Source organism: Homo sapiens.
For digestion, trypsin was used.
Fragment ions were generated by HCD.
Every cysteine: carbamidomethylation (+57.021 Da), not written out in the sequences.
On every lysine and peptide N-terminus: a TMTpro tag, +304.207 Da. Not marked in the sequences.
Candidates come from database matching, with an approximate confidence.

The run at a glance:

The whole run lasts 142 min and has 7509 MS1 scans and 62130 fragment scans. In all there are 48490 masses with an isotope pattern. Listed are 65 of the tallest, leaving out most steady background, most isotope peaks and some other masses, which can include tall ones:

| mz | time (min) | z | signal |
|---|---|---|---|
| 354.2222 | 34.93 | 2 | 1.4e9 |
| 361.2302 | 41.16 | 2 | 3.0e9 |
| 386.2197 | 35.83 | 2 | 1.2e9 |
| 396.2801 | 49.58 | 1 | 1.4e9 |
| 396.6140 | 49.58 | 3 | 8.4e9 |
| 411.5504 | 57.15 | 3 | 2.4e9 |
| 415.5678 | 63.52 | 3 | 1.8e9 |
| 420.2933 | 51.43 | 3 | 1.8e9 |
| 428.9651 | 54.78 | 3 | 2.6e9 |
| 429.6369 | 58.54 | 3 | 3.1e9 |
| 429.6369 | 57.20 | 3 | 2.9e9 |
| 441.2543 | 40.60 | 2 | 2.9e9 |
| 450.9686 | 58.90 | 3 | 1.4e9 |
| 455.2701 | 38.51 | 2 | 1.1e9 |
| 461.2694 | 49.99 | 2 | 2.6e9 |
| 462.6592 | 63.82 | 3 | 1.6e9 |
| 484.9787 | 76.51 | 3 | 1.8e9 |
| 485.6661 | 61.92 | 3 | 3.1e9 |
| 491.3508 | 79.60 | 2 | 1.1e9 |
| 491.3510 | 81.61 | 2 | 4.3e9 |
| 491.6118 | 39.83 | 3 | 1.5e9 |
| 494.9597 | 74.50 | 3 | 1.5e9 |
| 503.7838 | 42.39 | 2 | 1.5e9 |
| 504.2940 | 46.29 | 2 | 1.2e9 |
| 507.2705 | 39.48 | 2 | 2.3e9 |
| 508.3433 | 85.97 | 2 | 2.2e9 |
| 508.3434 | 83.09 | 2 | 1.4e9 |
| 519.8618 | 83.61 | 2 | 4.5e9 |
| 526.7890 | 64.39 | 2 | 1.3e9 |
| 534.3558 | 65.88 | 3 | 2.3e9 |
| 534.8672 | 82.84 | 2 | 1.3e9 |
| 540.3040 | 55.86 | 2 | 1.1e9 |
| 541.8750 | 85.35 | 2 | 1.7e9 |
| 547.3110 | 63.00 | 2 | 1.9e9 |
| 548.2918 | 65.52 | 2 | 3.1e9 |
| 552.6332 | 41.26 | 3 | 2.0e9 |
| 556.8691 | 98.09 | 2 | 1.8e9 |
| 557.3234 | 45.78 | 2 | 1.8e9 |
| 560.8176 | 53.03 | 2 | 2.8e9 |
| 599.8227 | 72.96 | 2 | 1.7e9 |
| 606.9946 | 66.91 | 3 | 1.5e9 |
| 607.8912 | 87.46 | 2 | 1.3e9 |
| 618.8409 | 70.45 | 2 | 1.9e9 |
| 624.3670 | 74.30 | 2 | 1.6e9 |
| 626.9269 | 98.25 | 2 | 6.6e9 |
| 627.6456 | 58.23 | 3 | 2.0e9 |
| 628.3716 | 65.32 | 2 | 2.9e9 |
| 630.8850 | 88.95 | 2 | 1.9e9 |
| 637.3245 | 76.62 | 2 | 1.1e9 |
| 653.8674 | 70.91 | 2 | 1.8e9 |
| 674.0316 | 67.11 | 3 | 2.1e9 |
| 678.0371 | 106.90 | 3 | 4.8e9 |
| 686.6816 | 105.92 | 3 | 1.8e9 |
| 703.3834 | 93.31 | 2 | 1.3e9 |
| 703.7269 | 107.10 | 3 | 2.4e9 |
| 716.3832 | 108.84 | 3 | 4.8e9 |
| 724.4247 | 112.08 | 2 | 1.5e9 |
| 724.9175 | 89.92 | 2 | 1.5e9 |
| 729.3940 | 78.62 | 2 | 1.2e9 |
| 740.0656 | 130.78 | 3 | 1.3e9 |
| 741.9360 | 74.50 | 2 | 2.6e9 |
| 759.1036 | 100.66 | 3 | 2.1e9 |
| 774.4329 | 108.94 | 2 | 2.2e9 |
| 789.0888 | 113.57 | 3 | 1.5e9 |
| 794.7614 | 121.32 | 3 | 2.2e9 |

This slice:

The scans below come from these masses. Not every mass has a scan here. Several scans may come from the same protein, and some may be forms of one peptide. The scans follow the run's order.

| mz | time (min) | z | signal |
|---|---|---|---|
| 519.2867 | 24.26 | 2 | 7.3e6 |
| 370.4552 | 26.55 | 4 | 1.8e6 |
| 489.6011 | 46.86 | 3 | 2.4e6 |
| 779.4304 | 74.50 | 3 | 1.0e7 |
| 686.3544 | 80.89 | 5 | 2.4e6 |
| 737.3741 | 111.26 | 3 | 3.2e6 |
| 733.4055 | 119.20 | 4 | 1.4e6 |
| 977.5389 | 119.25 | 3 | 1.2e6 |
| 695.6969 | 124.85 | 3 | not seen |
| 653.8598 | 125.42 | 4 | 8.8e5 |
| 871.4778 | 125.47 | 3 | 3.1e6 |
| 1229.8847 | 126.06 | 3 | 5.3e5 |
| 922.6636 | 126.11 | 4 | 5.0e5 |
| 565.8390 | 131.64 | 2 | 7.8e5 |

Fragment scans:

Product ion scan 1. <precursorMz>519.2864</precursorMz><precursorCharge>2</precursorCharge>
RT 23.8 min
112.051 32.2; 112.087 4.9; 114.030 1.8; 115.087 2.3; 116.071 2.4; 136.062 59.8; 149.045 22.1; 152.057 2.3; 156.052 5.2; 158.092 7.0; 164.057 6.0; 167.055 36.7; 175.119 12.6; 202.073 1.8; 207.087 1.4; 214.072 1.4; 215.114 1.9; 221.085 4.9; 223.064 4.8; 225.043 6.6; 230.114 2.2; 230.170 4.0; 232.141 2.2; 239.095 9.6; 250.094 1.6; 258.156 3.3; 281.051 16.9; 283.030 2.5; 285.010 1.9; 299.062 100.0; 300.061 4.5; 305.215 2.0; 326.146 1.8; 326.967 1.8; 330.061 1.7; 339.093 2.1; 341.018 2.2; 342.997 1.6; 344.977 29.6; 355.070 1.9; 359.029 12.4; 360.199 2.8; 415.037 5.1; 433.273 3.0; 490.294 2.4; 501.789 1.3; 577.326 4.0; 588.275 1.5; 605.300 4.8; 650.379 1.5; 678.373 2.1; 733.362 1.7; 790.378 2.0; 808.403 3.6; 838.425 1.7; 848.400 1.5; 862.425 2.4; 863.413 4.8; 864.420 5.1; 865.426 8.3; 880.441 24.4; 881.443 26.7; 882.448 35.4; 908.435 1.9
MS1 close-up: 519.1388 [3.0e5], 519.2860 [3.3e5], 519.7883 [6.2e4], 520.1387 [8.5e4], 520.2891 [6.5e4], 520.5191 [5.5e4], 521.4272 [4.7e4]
Best hit: QGSTQGR
Est. probability: 90%
Interpreted peaks:
- y1, 175.12
- y2, 232.14
- y3, 360.20
- y6, 605.30
- b1, 433.27
- b2, 490.29
- b3, 577.33
- b4, 678.37
- y1-NH3, 158.09
- y2-NH3, 215.11
- y6-NH3, 588.28
- a4, 650.38
- R-NH3 immonium, 112.09
- cleaved tag, 305.22

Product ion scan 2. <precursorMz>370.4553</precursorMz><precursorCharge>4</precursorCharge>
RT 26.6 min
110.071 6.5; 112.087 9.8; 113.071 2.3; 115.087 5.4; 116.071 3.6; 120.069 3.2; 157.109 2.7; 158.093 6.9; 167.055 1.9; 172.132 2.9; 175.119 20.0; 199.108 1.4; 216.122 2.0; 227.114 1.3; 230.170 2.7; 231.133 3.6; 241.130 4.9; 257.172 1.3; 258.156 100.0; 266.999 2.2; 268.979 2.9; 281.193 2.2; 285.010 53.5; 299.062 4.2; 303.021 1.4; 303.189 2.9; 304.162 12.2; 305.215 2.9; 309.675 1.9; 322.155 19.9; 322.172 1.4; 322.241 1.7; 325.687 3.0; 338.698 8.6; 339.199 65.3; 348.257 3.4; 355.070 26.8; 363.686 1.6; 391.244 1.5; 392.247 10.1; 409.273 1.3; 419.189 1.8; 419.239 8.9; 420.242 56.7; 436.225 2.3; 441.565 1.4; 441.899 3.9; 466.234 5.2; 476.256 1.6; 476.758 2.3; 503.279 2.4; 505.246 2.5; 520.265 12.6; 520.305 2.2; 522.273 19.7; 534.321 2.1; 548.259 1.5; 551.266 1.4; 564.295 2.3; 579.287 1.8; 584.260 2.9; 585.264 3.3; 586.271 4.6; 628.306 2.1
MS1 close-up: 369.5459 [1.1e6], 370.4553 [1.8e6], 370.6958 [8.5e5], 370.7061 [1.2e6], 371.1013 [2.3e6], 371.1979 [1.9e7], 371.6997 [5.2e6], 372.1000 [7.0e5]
Best hit: SRPTASRDER
Est. probability: 90%
Interpreted peaks:
- y1, 175.12
- y2, 304.16
- y3, 419.19
- y8 2+, 466.23
- b1, 392.25
- y1-H2O, 157.11
- y1-NH3, 158.09
- R-NH3 immonium, 112.09
- cleaved tag, 305.22

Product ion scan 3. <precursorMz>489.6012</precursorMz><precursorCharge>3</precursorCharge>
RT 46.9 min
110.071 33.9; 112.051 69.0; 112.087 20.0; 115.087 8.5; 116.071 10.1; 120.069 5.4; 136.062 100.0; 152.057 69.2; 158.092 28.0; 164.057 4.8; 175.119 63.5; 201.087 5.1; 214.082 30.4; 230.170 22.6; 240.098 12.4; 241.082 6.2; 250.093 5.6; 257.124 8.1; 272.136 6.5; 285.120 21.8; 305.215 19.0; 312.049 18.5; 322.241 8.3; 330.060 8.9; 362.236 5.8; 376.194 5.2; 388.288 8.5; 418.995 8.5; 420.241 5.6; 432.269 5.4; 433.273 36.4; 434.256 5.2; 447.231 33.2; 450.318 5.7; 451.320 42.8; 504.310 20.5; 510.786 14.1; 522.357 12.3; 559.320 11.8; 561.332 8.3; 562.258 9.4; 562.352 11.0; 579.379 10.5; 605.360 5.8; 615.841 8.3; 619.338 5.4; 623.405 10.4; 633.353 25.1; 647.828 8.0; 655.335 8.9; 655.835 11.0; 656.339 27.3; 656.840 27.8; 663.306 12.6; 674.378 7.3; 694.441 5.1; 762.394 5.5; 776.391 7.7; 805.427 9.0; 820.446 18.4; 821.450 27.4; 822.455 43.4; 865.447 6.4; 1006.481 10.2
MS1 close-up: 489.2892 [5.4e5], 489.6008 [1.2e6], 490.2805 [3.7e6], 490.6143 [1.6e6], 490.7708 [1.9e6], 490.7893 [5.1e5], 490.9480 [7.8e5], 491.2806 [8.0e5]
Best hit: RTELTDASGGR
Est. probability: 99%
Interpreted peaks:
- y1, 175.12
- y4, 376.19
- y5, 447.23
- y6, 562.26
- y7, 663.31
- y8, 776.39
- y10, 1006.48
- b6 2+, 510.79
- y1-NH3, 158.09
- y3-NH3, 272.14
- b3-NH3, 674.38
- R-NH3 immonium, 112.09
- cleaved tag, 305.22

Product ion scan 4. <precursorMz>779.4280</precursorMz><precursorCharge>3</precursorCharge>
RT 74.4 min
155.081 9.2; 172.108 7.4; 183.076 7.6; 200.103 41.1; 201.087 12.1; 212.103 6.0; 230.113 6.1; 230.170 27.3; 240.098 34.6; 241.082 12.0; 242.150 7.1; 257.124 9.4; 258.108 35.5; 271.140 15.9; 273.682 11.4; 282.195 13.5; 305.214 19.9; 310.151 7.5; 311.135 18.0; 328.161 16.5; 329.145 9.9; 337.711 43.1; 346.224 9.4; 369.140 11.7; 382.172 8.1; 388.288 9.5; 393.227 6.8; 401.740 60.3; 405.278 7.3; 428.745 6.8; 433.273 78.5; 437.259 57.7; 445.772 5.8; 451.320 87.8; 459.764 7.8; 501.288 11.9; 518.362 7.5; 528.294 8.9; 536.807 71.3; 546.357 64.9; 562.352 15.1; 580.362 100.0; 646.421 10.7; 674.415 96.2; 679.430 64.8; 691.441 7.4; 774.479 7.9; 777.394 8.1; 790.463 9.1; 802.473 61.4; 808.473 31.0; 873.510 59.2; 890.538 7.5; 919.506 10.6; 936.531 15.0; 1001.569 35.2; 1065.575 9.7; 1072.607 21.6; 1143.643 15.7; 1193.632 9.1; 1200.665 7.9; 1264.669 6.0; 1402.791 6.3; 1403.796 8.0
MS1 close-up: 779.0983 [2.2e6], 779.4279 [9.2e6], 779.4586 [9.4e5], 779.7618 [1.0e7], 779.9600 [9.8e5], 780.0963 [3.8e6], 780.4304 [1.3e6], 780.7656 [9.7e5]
Best hit: QLQQAQAAGAEQEVEK
Est. probability: 99%
Interpreted peaks:
- y1, 451.32
- y2, 580.36
- y3, 679.43
- y4, 808.47
- y5, 936.53
- y6, 1065.58
- y8, 1193.63
- y9, 1264.67
- b1, 433.27
- b2, 546.36
- b3, 674.42
- b4, 802.47
- b5, 873.51
- b6, 1001.57
- b7, 1072.61
- b8, 1143.64
- b9, 1200.67
- y2-H2O, 562.35
- y4-H2O, 790.46
- y5-NH3, 919.51
- y5-H2O 2+, 459.76
- a1, 405.28
- a2, 518.36
- a3, 646.42
- a4, 774.48
- internal-QA-CO, 172.11
- internal-AE-H2O, 183.08
- internal-QA, 200.10
- internal-AE, 201.09
- internal-EQ-CO, 230.11
- internal-EQ-H2O, 240.10
- internal-LQ, 242.15
- internal-QQ, 257.12
- internal-EQ, 258.11
- internal-AQA, 271.14
- internal-AEQ-H2O, 311.14
- internal-QQA, 328.16
- internal-AEQ, 329.15
- cleaved tag, 305.21

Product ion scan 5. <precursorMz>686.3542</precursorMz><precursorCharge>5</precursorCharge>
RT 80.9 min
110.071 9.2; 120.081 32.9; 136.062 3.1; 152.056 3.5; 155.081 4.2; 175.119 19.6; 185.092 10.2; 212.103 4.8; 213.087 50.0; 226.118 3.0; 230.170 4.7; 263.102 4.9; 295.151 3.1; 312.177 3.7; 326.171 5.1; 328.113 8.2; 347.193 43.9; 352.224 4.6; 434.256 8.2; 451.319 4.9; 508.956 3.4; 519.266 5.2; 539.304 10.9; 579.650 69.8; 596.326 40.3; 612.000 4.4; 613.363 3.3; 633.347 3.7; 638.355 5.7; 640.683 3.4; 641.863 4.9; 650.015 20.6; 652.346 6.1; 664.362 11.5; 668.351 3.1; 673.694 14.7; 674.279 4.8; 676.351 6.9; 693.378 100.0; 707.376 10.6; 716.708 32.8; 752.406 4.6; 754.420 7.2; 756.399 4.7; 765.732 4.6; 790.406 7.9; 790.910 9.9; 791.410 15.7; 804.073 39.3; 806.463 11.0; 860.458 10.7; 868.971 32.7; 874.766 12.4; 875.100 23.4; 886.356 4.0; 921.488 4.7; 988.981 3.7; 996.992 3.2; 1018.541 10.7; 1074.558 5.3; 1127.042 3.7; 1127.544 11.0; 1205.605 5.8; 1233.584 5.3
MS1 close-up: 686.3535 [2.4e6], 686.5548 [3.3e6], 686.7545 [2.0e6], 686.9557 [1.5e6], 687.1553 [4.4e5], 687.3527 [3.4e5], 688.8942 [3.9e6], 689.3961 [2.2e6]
Best hit: ELRPQGSARPQPDPNAEFDPDLPGGGLHR
Est. probability: 99%
Interpreted peaks:
- y1, 175.12
- y2, 312.18
- y5, 539.30
- y6, 596.33
- y7, 693.38
- y7 2+, 347.19
- y8, 806.46
- y9, 921.49
- y10, 1018.54
- b1, 434.26
- b3 2+, 352.22
- b11 3+, 508.96
- b13 2+, 868.97
- b13 3+, 579.65
- b14 3+, 612.00
- b15 3+, 650.02
- b16 3+, 673.69
- b17 2+, 1074.56
- b17 3+, 716.71
- b18 3+, 765.73
- b19 2+, 1205.61
- b19 3+, 804.07
- b21 3+, 874.77
- y2-NH3, 295.15
- y7-NH3, 676.35
- b9-NH3 2+, 641.86
- b11-NH3 2+, 754.42
- b13-NH3 2+, 860.46
- internal-PG, 155.08
- internal-PD-CO, 185.09
- internal-PN, 212.10
- internal-PD, 213.09
- internal-PQ, 226.12
- internal-FD, 263.10
- internal-PDL, 326.17
- internal-DPD, 328.11
- internal-PGGGLH, 519.27
- internal-PNAEFD, 674.28
- H immonium, 110.07
- F immonium, 120.08
- b21 3+ iso1, 875.10

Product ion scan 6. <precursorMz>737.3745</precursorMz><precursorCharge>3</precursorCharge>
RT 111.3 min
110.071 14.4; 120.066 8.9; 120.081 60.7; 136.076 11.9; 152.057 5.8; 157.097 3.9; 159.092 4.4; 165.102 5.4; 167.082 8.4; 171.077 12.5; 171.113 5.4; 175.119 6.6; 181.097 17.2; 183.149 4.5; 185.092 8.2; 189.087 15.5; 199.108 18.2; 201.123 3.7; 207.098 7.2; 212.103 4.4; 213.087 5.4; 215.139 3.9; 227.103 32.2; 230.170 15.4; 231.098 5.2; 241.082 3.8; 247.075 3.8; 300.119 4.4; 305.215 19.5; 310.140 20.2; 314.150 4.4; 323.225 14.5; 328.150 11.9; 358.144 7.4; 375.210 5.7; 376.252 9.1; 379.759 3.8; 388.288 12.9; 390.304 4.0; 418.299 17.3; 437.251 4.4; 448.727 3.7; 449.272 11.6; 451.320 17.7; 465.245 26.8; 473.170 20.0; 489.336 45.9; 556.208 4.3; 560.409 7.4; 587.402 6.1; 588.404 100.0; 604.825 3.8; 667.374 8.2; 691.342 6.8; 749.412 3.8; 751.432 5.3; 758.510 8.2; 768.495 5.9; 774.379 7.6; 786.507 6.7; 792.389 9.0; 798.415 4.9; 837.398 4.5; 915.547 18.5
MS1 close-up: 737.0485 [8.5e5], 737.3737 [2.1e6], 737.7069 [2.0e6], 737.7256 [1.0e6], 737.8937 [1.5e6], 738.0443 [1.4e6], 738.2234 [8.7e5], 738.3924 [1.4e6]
Best hit: LAVPTEVSTEVPEMDTST
Est. probability: 90%
Interpreted peaks:
- y1, 120.07
- y2, 207.10
- b1, 418.30
- b2, 489.34
- b3, 588.40
- b5, 786.51
- b6, 915.55
- y2-H2O, 189.09
- b5-H2O, 768.50
- a1, 390.30
- a3, 560.41
- a5, 758.51
- internal-PTE-H2O, 310.14
- internal-PTE, 328.15
- internal-PEM, 358.14
- internal-PEMD, 473.17
- cleaved tag, 305.22

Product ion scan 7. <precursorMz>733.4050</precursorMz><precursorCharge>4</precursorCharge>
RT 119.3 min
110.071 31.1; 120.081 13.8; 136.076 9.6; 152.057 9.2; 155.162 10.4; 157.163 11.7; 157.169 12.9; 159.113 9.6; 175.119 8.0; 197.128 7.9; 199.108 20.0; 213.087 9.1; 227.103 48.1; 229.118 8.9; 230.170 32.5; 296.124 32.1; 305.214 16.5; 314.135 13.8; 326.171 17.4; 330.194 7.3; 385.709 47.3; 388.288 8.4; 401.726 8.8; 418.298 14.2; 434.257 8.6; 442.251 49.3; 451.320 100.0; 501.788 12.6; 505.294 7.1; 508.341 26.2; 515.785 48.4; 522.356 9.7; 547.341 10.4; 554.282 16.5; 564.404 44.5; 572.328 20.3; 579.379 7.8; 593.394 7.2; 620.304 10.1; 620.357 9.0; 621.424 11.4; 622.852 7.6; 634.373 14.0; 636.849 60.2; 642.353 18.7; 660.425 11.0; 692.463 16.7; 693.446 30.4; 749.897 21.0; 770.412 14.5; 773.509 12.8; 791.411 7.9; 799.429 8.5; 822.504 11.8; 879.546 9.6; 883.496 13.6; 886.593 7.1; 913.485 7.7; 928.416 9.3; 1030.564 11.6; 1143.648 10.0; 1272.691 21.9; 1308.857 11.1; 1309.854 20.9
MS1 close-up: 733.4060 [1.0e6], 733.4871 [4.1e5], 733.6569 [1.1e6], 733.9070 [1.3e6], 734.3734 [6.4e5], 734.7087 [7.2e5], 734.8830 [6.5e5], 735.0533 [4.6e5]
Best hit: EAHQLFLEPEVLDPESVELK
Est. probability: 99%
Interpreted peaks:
- y1, 451.32
- y2, 564.40
- y3, 693.45
- y5, 879.55
- b1, 434.26
- b2, 505.29
- b3, 642.35
- b4, 770.41
- b4 2+, 385.71
- b5, 883.50
- b5 2+, 442.25
- b6, 1030.56
- b6 2+, 515.79
- b7, 1143.65
- b7 2+, 572.33
- b8, 1272.69
- b8 2+, 636.85
- b10 2+, 749.90
- b11 2+, 799.43
- b13 2+, 913.49
- internal-EP-CO, 199.11
- internal-DP, 213.09
- internal-EP, 227.10
- internal-EV, 229.12
- internal-PES-H2O, 296.12
- internal-PES, 314.14
- internal-PEV, 326.17
- internal-PEVLD, 554.28
- H immonium, 110.07
- F immonium, 120.08
- cleaved tag, 305.21

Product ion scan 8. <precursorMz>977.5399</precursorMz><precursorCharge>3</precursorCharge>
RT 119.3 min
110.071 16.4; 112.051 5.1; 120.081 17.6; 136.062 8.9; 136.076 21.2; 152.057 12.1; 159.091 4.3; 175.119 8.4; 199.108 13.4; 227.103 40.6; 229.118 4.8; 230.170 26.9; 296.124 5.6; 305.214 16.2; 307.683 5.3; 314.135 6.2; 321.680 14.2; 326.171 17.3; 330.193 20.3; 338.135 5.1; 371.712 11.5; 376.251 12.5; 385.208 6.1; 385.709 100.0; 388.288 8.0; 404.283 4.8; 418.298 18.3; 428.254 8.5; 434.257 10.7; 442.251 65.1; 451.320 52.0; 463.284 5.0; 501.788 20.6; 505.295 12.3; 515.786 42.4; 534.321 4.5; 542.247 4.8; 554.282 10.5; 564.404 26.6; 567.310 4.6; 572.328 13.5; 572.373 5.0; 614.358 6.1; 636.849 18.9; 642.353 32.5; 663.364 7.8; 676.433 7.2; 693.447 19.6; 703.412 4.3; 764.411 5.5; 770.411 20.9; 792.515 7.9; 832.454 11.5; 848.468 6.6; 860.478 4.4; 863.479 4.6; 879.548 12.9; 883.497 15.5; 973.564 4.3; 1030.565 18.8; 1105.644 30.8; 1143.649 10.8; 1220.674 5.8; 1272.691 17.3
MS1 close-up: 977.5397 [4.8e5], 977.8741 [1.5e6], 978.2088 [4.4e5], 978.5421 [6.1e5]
Same neutral mass as scan 7, at another charge and at about the same time. Recurring here: scan 7's b7, b7 2+, b8, b8 2+, y1, y2, y3 and y5.
Best hit: EAHQLFLEPEVLDPESVELK
Est. probability: 99%
Interpreted peaks:
- y1, 451.32
- y2, 564.40
- y3, 693.45
- y4, 792.52
- y5, 879.55
- y7, 1105.64
- y8, 1220.67
- b1, 434.26
- b2, 505.30
- b3, 642.35
- b3 2+, 321.68
- b4, 770.41
- b4 2+, 385.71
- b5, 883.50
- b5 2+, 442.25
- b6, 1030.57
- b6 2+, 515.79
- b7, 1143.65
- b7 2+, 572.33
- b8, 1272.69
- b8 2+, 636.85
- a3, 614.36
- internal-EP-CO, 199.11
- internal-EP, 227.10
- internal-EV, 229.12
- internal-PES-H2O, 296.12
- internal-PES, 314.14
- internal-PEV, 326.17
- internal-PESVE, 542.25
- internal-PEVLD, 554.28
- H immonium, 110.07
- F immonium, 120.08
- cleaved tag, 305.21

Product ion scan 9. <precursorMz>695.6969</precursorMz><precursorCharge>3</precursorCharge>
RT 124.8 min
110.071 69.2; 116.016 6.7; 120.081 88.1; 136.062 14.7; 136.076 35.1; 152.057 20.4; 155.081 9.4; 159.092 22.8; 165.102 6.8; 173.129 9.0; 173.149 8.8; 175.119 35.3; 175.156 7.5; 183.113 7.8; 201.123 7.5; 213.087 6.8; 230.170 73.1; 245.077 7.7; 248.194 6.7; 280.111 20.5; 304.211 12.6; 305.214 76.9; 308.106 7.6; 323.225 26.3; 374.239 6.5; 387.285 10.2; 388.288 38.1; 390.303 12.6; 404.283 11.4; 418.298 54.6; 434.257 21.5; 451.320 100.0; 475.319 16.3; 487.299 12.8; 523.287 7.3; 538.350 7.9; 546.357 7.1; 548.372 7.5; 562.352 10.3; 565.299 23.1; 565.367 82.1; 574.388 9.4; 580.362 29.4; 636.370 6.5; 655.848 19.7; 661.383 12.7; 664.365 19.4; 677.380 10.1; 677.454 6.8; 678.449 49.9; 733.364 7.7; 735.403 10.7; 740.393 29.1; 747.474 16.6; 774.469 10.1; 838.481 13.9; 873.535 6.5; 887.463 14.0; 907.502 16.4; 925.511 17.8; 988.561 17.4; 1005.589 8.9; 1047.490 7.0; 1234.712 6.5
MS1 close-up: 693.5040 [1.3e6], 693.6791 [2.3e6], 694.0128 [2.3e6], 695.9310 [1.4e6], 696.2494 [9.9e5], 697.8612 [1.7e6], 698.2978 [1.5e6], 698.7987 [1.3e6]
Best hit: LFLCSICFCEK
Est. probability: 99%
Interpreted peaks:
- y1, 451.32
- y2, 580.36
- y3, 740.39
- y4, 887.46
- y5, 1047.49
- b1, 418.30
- b2, 565.37
- b3, 678.45
- b4, 838.48
- b5, 925.51
- y2-H2O, 562.35
- b5-H2O, 907.50
- a1, 390.30
- F immonium, 120.08
- cleaved tag, 305.21

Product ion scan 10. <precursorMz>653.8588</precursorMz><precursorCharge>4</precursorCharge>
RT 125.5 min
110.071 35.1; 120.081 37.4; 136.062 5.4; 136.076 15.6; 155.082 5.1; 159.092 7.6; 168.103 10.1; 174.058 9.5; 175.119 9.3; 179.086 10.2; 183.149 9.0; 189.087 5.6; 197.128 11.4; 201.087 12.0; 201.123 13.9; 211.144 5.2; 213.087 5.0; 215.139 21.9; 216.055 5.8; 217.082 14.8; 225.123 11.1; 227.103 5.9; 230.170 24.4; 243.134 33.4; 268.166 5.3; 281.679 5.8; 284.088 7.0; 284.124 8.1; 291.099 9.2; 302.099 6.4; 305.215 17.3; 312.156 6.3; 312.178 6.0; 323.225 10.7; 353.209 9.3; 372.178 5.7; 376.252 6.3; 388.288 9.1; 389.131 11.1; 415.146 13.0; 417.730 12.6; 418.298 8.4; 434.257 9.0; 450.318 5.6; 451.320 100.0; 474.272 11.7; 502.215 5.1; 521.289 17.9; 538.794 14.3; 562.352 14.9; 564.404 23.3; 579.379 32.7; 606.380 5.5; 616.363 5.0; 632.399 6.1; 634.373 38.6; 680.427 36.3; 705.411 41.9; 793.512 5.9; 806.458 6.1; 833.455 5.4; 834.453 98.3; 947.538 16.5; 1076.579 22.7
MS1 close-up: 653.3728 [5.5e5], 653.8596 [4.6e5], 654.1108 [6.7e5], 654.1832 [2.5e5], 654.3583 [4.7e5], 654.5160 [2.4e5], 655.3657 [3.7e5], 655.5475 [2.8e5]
Best hit: ESLAELELELSEGDITQK
Est. probability: 99%
Interpreted peaks:
- y1, 451.32
- y2, 579.38
- y3, 680.43
- y4, 793.51
- y12 2+, 833.46
- b1, 434.26
- b2, 521.29
- b3, 634.37
- b4, 705.41
- b5, 834.45
- b6, 947.54
- b7, 1076.58
- y2-NH3, 562.35
- y2-NH3 2+, 281.68
- y7-H2O 2+, 538.79
- b3-H2O, 616.36
- a3, 606.38
- a5, 806.46
- internal-SE-CO, 189.09
- internal-IT-H2O, 197.13
- internal-AE, 201.09
- internal-SL, 201.12
- internal-IT, 215.14
- internal-SE, 217.08
- internal-EL-H2O, 225.12
- internal-EL, 243.13
- internal-EGD-H2O, 284.09
- internal-EGD, 302.10
- internal-ELE, 372.18
- internal-SEGD, 389.13
- cleaved tag, 305.22

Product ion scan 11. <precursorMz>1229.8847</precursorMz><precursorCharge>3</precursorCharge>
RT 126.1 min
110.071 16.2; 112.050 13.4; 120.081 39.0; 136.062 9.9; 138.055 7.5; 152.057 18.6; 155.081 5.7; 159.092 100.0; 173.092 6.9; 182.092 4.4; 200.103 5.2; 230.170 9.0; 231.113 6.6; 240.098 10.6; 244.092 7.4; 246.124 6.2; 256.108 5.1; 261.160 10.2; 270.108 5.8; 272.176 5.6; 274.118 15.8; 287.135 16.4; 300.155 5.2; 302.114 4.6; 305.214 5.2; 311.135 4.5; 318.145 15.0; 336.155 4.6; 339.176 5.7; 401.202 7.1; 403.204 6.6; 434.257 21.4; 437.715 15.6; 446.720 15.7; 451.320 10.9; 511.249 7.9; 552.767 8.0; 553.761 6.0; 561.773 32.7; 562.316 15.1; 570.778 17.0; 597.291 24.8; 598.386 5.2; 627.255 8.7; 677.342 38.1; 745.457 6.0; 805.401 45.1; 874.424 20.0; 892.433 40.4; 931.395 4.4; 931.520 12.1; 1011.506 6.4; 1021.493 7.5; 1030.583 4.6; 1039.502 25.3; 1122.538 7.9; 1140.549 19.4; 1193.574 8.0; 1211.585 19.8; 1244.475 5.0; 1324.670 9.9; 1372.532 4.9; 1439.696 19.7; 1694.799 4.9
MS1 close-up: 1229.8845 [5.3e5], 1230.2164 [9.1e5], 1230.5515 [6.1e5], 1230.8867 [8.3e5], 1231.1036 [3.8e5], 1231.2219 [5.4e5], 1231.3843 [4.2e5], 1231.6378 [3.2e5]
Best hit: EQDQSFTALDWSWLQTEEEEHSCLEQAS
Est. probability: 90%
Interpreted peaks:
- y8, 931.40
- b1, 434.26
- b2, 562.32
- b3, 677.34
- b4, 805.40
- b5, 892.43
- b6, 1039.50
- b7, 1140.55
- b8, 1211.59
- b9, 1324.67
- b10, 1439.70
- y3-H2O, 287.14
- b5-H2O, 874.42
- b6-H2O, 1021.49
- b7-H2O, 1122.54
- b8-H2O, 1193.57
- b12-H2O, 1694.80
- a6, 1011.51
- internal-TA-H2O, 155.08
- internal-TA, 173.09
- internal-QA, 200.10
- internal-QD, 244.09
- internal-WS-CO, 246.12
- internal-WS-H2O, 256.11
- internal-WS, 274.12
- internal-ALD, 300.16
- internal-DW, 302.11
- internal-SFT-H2O, 318.15
- internal-SFT, 336.16
- internal-TALD, 401.20
- H immonium, 110.07
- F immonium, 120.08
- W immonium, 159.09
- cleaved tag, 305.21

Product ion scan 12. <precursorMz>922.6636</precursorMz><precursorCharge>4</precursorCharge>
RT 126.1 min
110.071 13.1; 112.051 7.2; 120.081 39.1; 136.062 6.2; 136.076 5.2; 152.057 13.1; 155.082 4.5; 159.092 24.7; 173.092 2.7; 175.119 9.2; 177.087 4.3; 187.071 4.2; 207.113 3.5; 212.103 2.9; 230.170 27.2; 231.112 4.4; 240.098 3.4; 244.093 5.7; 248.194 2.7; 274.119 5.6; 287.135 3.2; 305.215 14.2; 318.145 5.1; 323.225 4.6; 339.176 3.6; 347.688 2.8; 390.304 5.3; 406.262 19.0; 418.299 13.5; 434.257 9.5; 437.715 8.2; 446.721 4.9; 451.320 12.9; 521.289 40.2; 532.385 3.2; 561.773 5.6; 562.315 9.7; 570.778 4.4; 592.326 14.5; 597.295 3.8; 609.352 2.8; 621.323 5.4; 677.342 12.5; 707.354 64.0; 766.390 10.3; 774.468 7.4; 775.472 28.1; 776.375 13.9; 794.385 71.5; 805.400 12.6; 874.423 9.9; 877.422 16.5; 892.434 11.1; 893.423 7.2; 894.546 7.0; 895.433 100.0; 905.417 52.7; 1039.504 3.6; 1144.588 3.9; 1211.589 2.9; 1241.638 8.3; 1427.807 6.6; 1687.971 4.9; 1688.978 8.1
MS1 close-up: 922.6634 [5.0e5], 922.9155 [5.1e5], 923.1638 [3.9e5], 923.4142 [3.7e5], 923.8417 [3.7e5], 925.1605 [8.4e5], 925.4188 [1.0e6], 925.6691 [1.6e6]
Same neutral mass as scan 11, in a different charge state and at about the same time. Shared peaks include that scan's b1, b2, b3, b4, b5, b6 and b8.
Best hit: EQDQSFTALDWSWLQTEEEEHSCLEQAS
Est. probability: 90%
Interpreted peaks:
- y2, 177.09
- b1, 434.26
- b2, 562.32
- b3, 677.34
- b4, 805.40
- b5, 892.43
- b6, 1039.50
- b8, 1211.59
- y3-H2O, 287.14
- b5-H2O, 874.42
- a1, 406.26
- H immonium, 110.07
- F immonium, 120.08
- W immonium, 159.09
- cleaved tag, 305.22

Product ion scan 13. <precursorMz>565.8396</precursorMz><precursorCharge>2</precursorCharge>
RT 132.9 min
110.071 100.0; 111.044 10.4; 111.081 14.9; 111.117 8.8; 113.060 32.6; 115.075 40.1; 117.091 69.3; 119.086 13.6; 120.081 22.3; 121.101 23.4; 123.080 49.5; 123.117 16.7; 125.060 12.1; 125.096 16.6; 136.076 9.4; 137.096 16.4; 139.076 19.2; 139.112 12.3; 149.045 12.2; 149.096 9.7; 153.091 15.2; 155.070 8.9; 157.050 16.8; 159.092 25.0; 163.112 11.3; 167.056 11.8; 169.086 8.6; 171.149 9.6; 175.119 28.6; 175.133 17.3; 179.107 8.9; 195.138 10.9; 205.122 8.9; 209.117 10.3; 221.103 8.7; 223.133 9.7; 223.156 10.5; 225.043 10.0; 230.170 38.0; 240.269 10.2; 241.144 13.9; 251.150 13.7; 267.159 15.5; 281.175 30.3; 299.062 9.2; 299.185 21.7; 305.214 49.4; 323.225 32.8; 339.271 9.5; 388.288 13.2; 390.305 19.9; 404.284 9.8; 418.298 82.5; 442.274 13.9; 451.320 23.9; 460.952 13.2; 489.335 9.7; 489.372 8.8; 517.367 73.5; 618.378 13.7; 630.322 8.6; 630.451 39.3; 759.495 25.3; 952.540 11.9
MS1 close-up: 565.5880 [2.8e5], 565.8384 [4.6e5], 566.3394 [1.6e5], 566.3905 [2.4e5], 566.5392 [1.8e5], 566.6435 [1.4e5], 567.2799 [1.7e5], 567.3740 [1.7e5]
Best hit: none found

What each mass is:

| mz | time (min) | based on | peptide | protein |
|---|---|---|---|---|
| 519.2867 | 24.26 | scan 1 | QGSTQGR | FEN1 |
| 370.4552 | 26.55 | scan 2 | SRPTASRDER | DIP2A |
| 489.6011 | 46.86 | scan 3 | RTELTDASGGR | DIP2A |
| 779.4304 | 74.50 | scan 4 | QLQQAQAAGAEQEVEK | FEN1 |
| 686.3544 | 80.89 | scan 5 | ELRPQGSARPQPDPNAEFDPDLPGGGLHR | ZNF593 |
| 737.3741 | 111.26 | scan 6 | LAVPTEVSTEVPEMDTST | ZNF593 |
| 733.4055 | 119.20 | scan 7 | EAHQLFLEPEVLDPESVELK | FEN1 |
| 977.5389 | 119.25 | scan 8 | EAHQLFLEPEVLDPESVELK | FEN1 |
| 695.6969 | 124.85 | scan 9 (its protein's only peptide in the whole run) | LFLCSICFCEK | RNF14 (rests on one peptide) |
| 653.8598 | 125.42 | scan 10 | ESLAELELELSEGDITQK | DIP2A |
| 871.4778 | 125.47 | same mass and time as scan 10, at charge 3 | ESLAELELELSEGDITQK | DIP2A |
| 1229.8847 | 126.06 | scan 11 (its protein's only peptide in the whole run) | EQDQSFTALDWSWLQTEEEEHSCLEQAS | IKBKB (rests on one peptide) |
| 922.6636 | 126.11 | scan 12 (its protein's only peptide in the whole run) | EQDQSFTALDWSWLQTEEEEHSCLEQAS | IKBKB (rests on one peptide) |
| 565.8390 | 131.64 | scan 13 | unlabelled | - |

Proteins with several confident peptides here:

- Scans 1, 4, 7 and 8: 3 peptides of Flap endonuclease 1 (FEN1, P39748). These scans cover residues 110-125, 278-297 and 333-339 of its 380 residues.
- Scans 2, 3 and 10: 3 peptides of Disco-interacting protein 2 homolog A (DIP2A, Q14689). These scans cover residues 19-36, 82-91 and 1438-1448 of its 1571 residues.
- Scans 5 and 6: 2 peptides of Zinc finger protein 593 (ZNF593, O00488). These scans cover residues 34-62 and 117-134 of its 134 residues.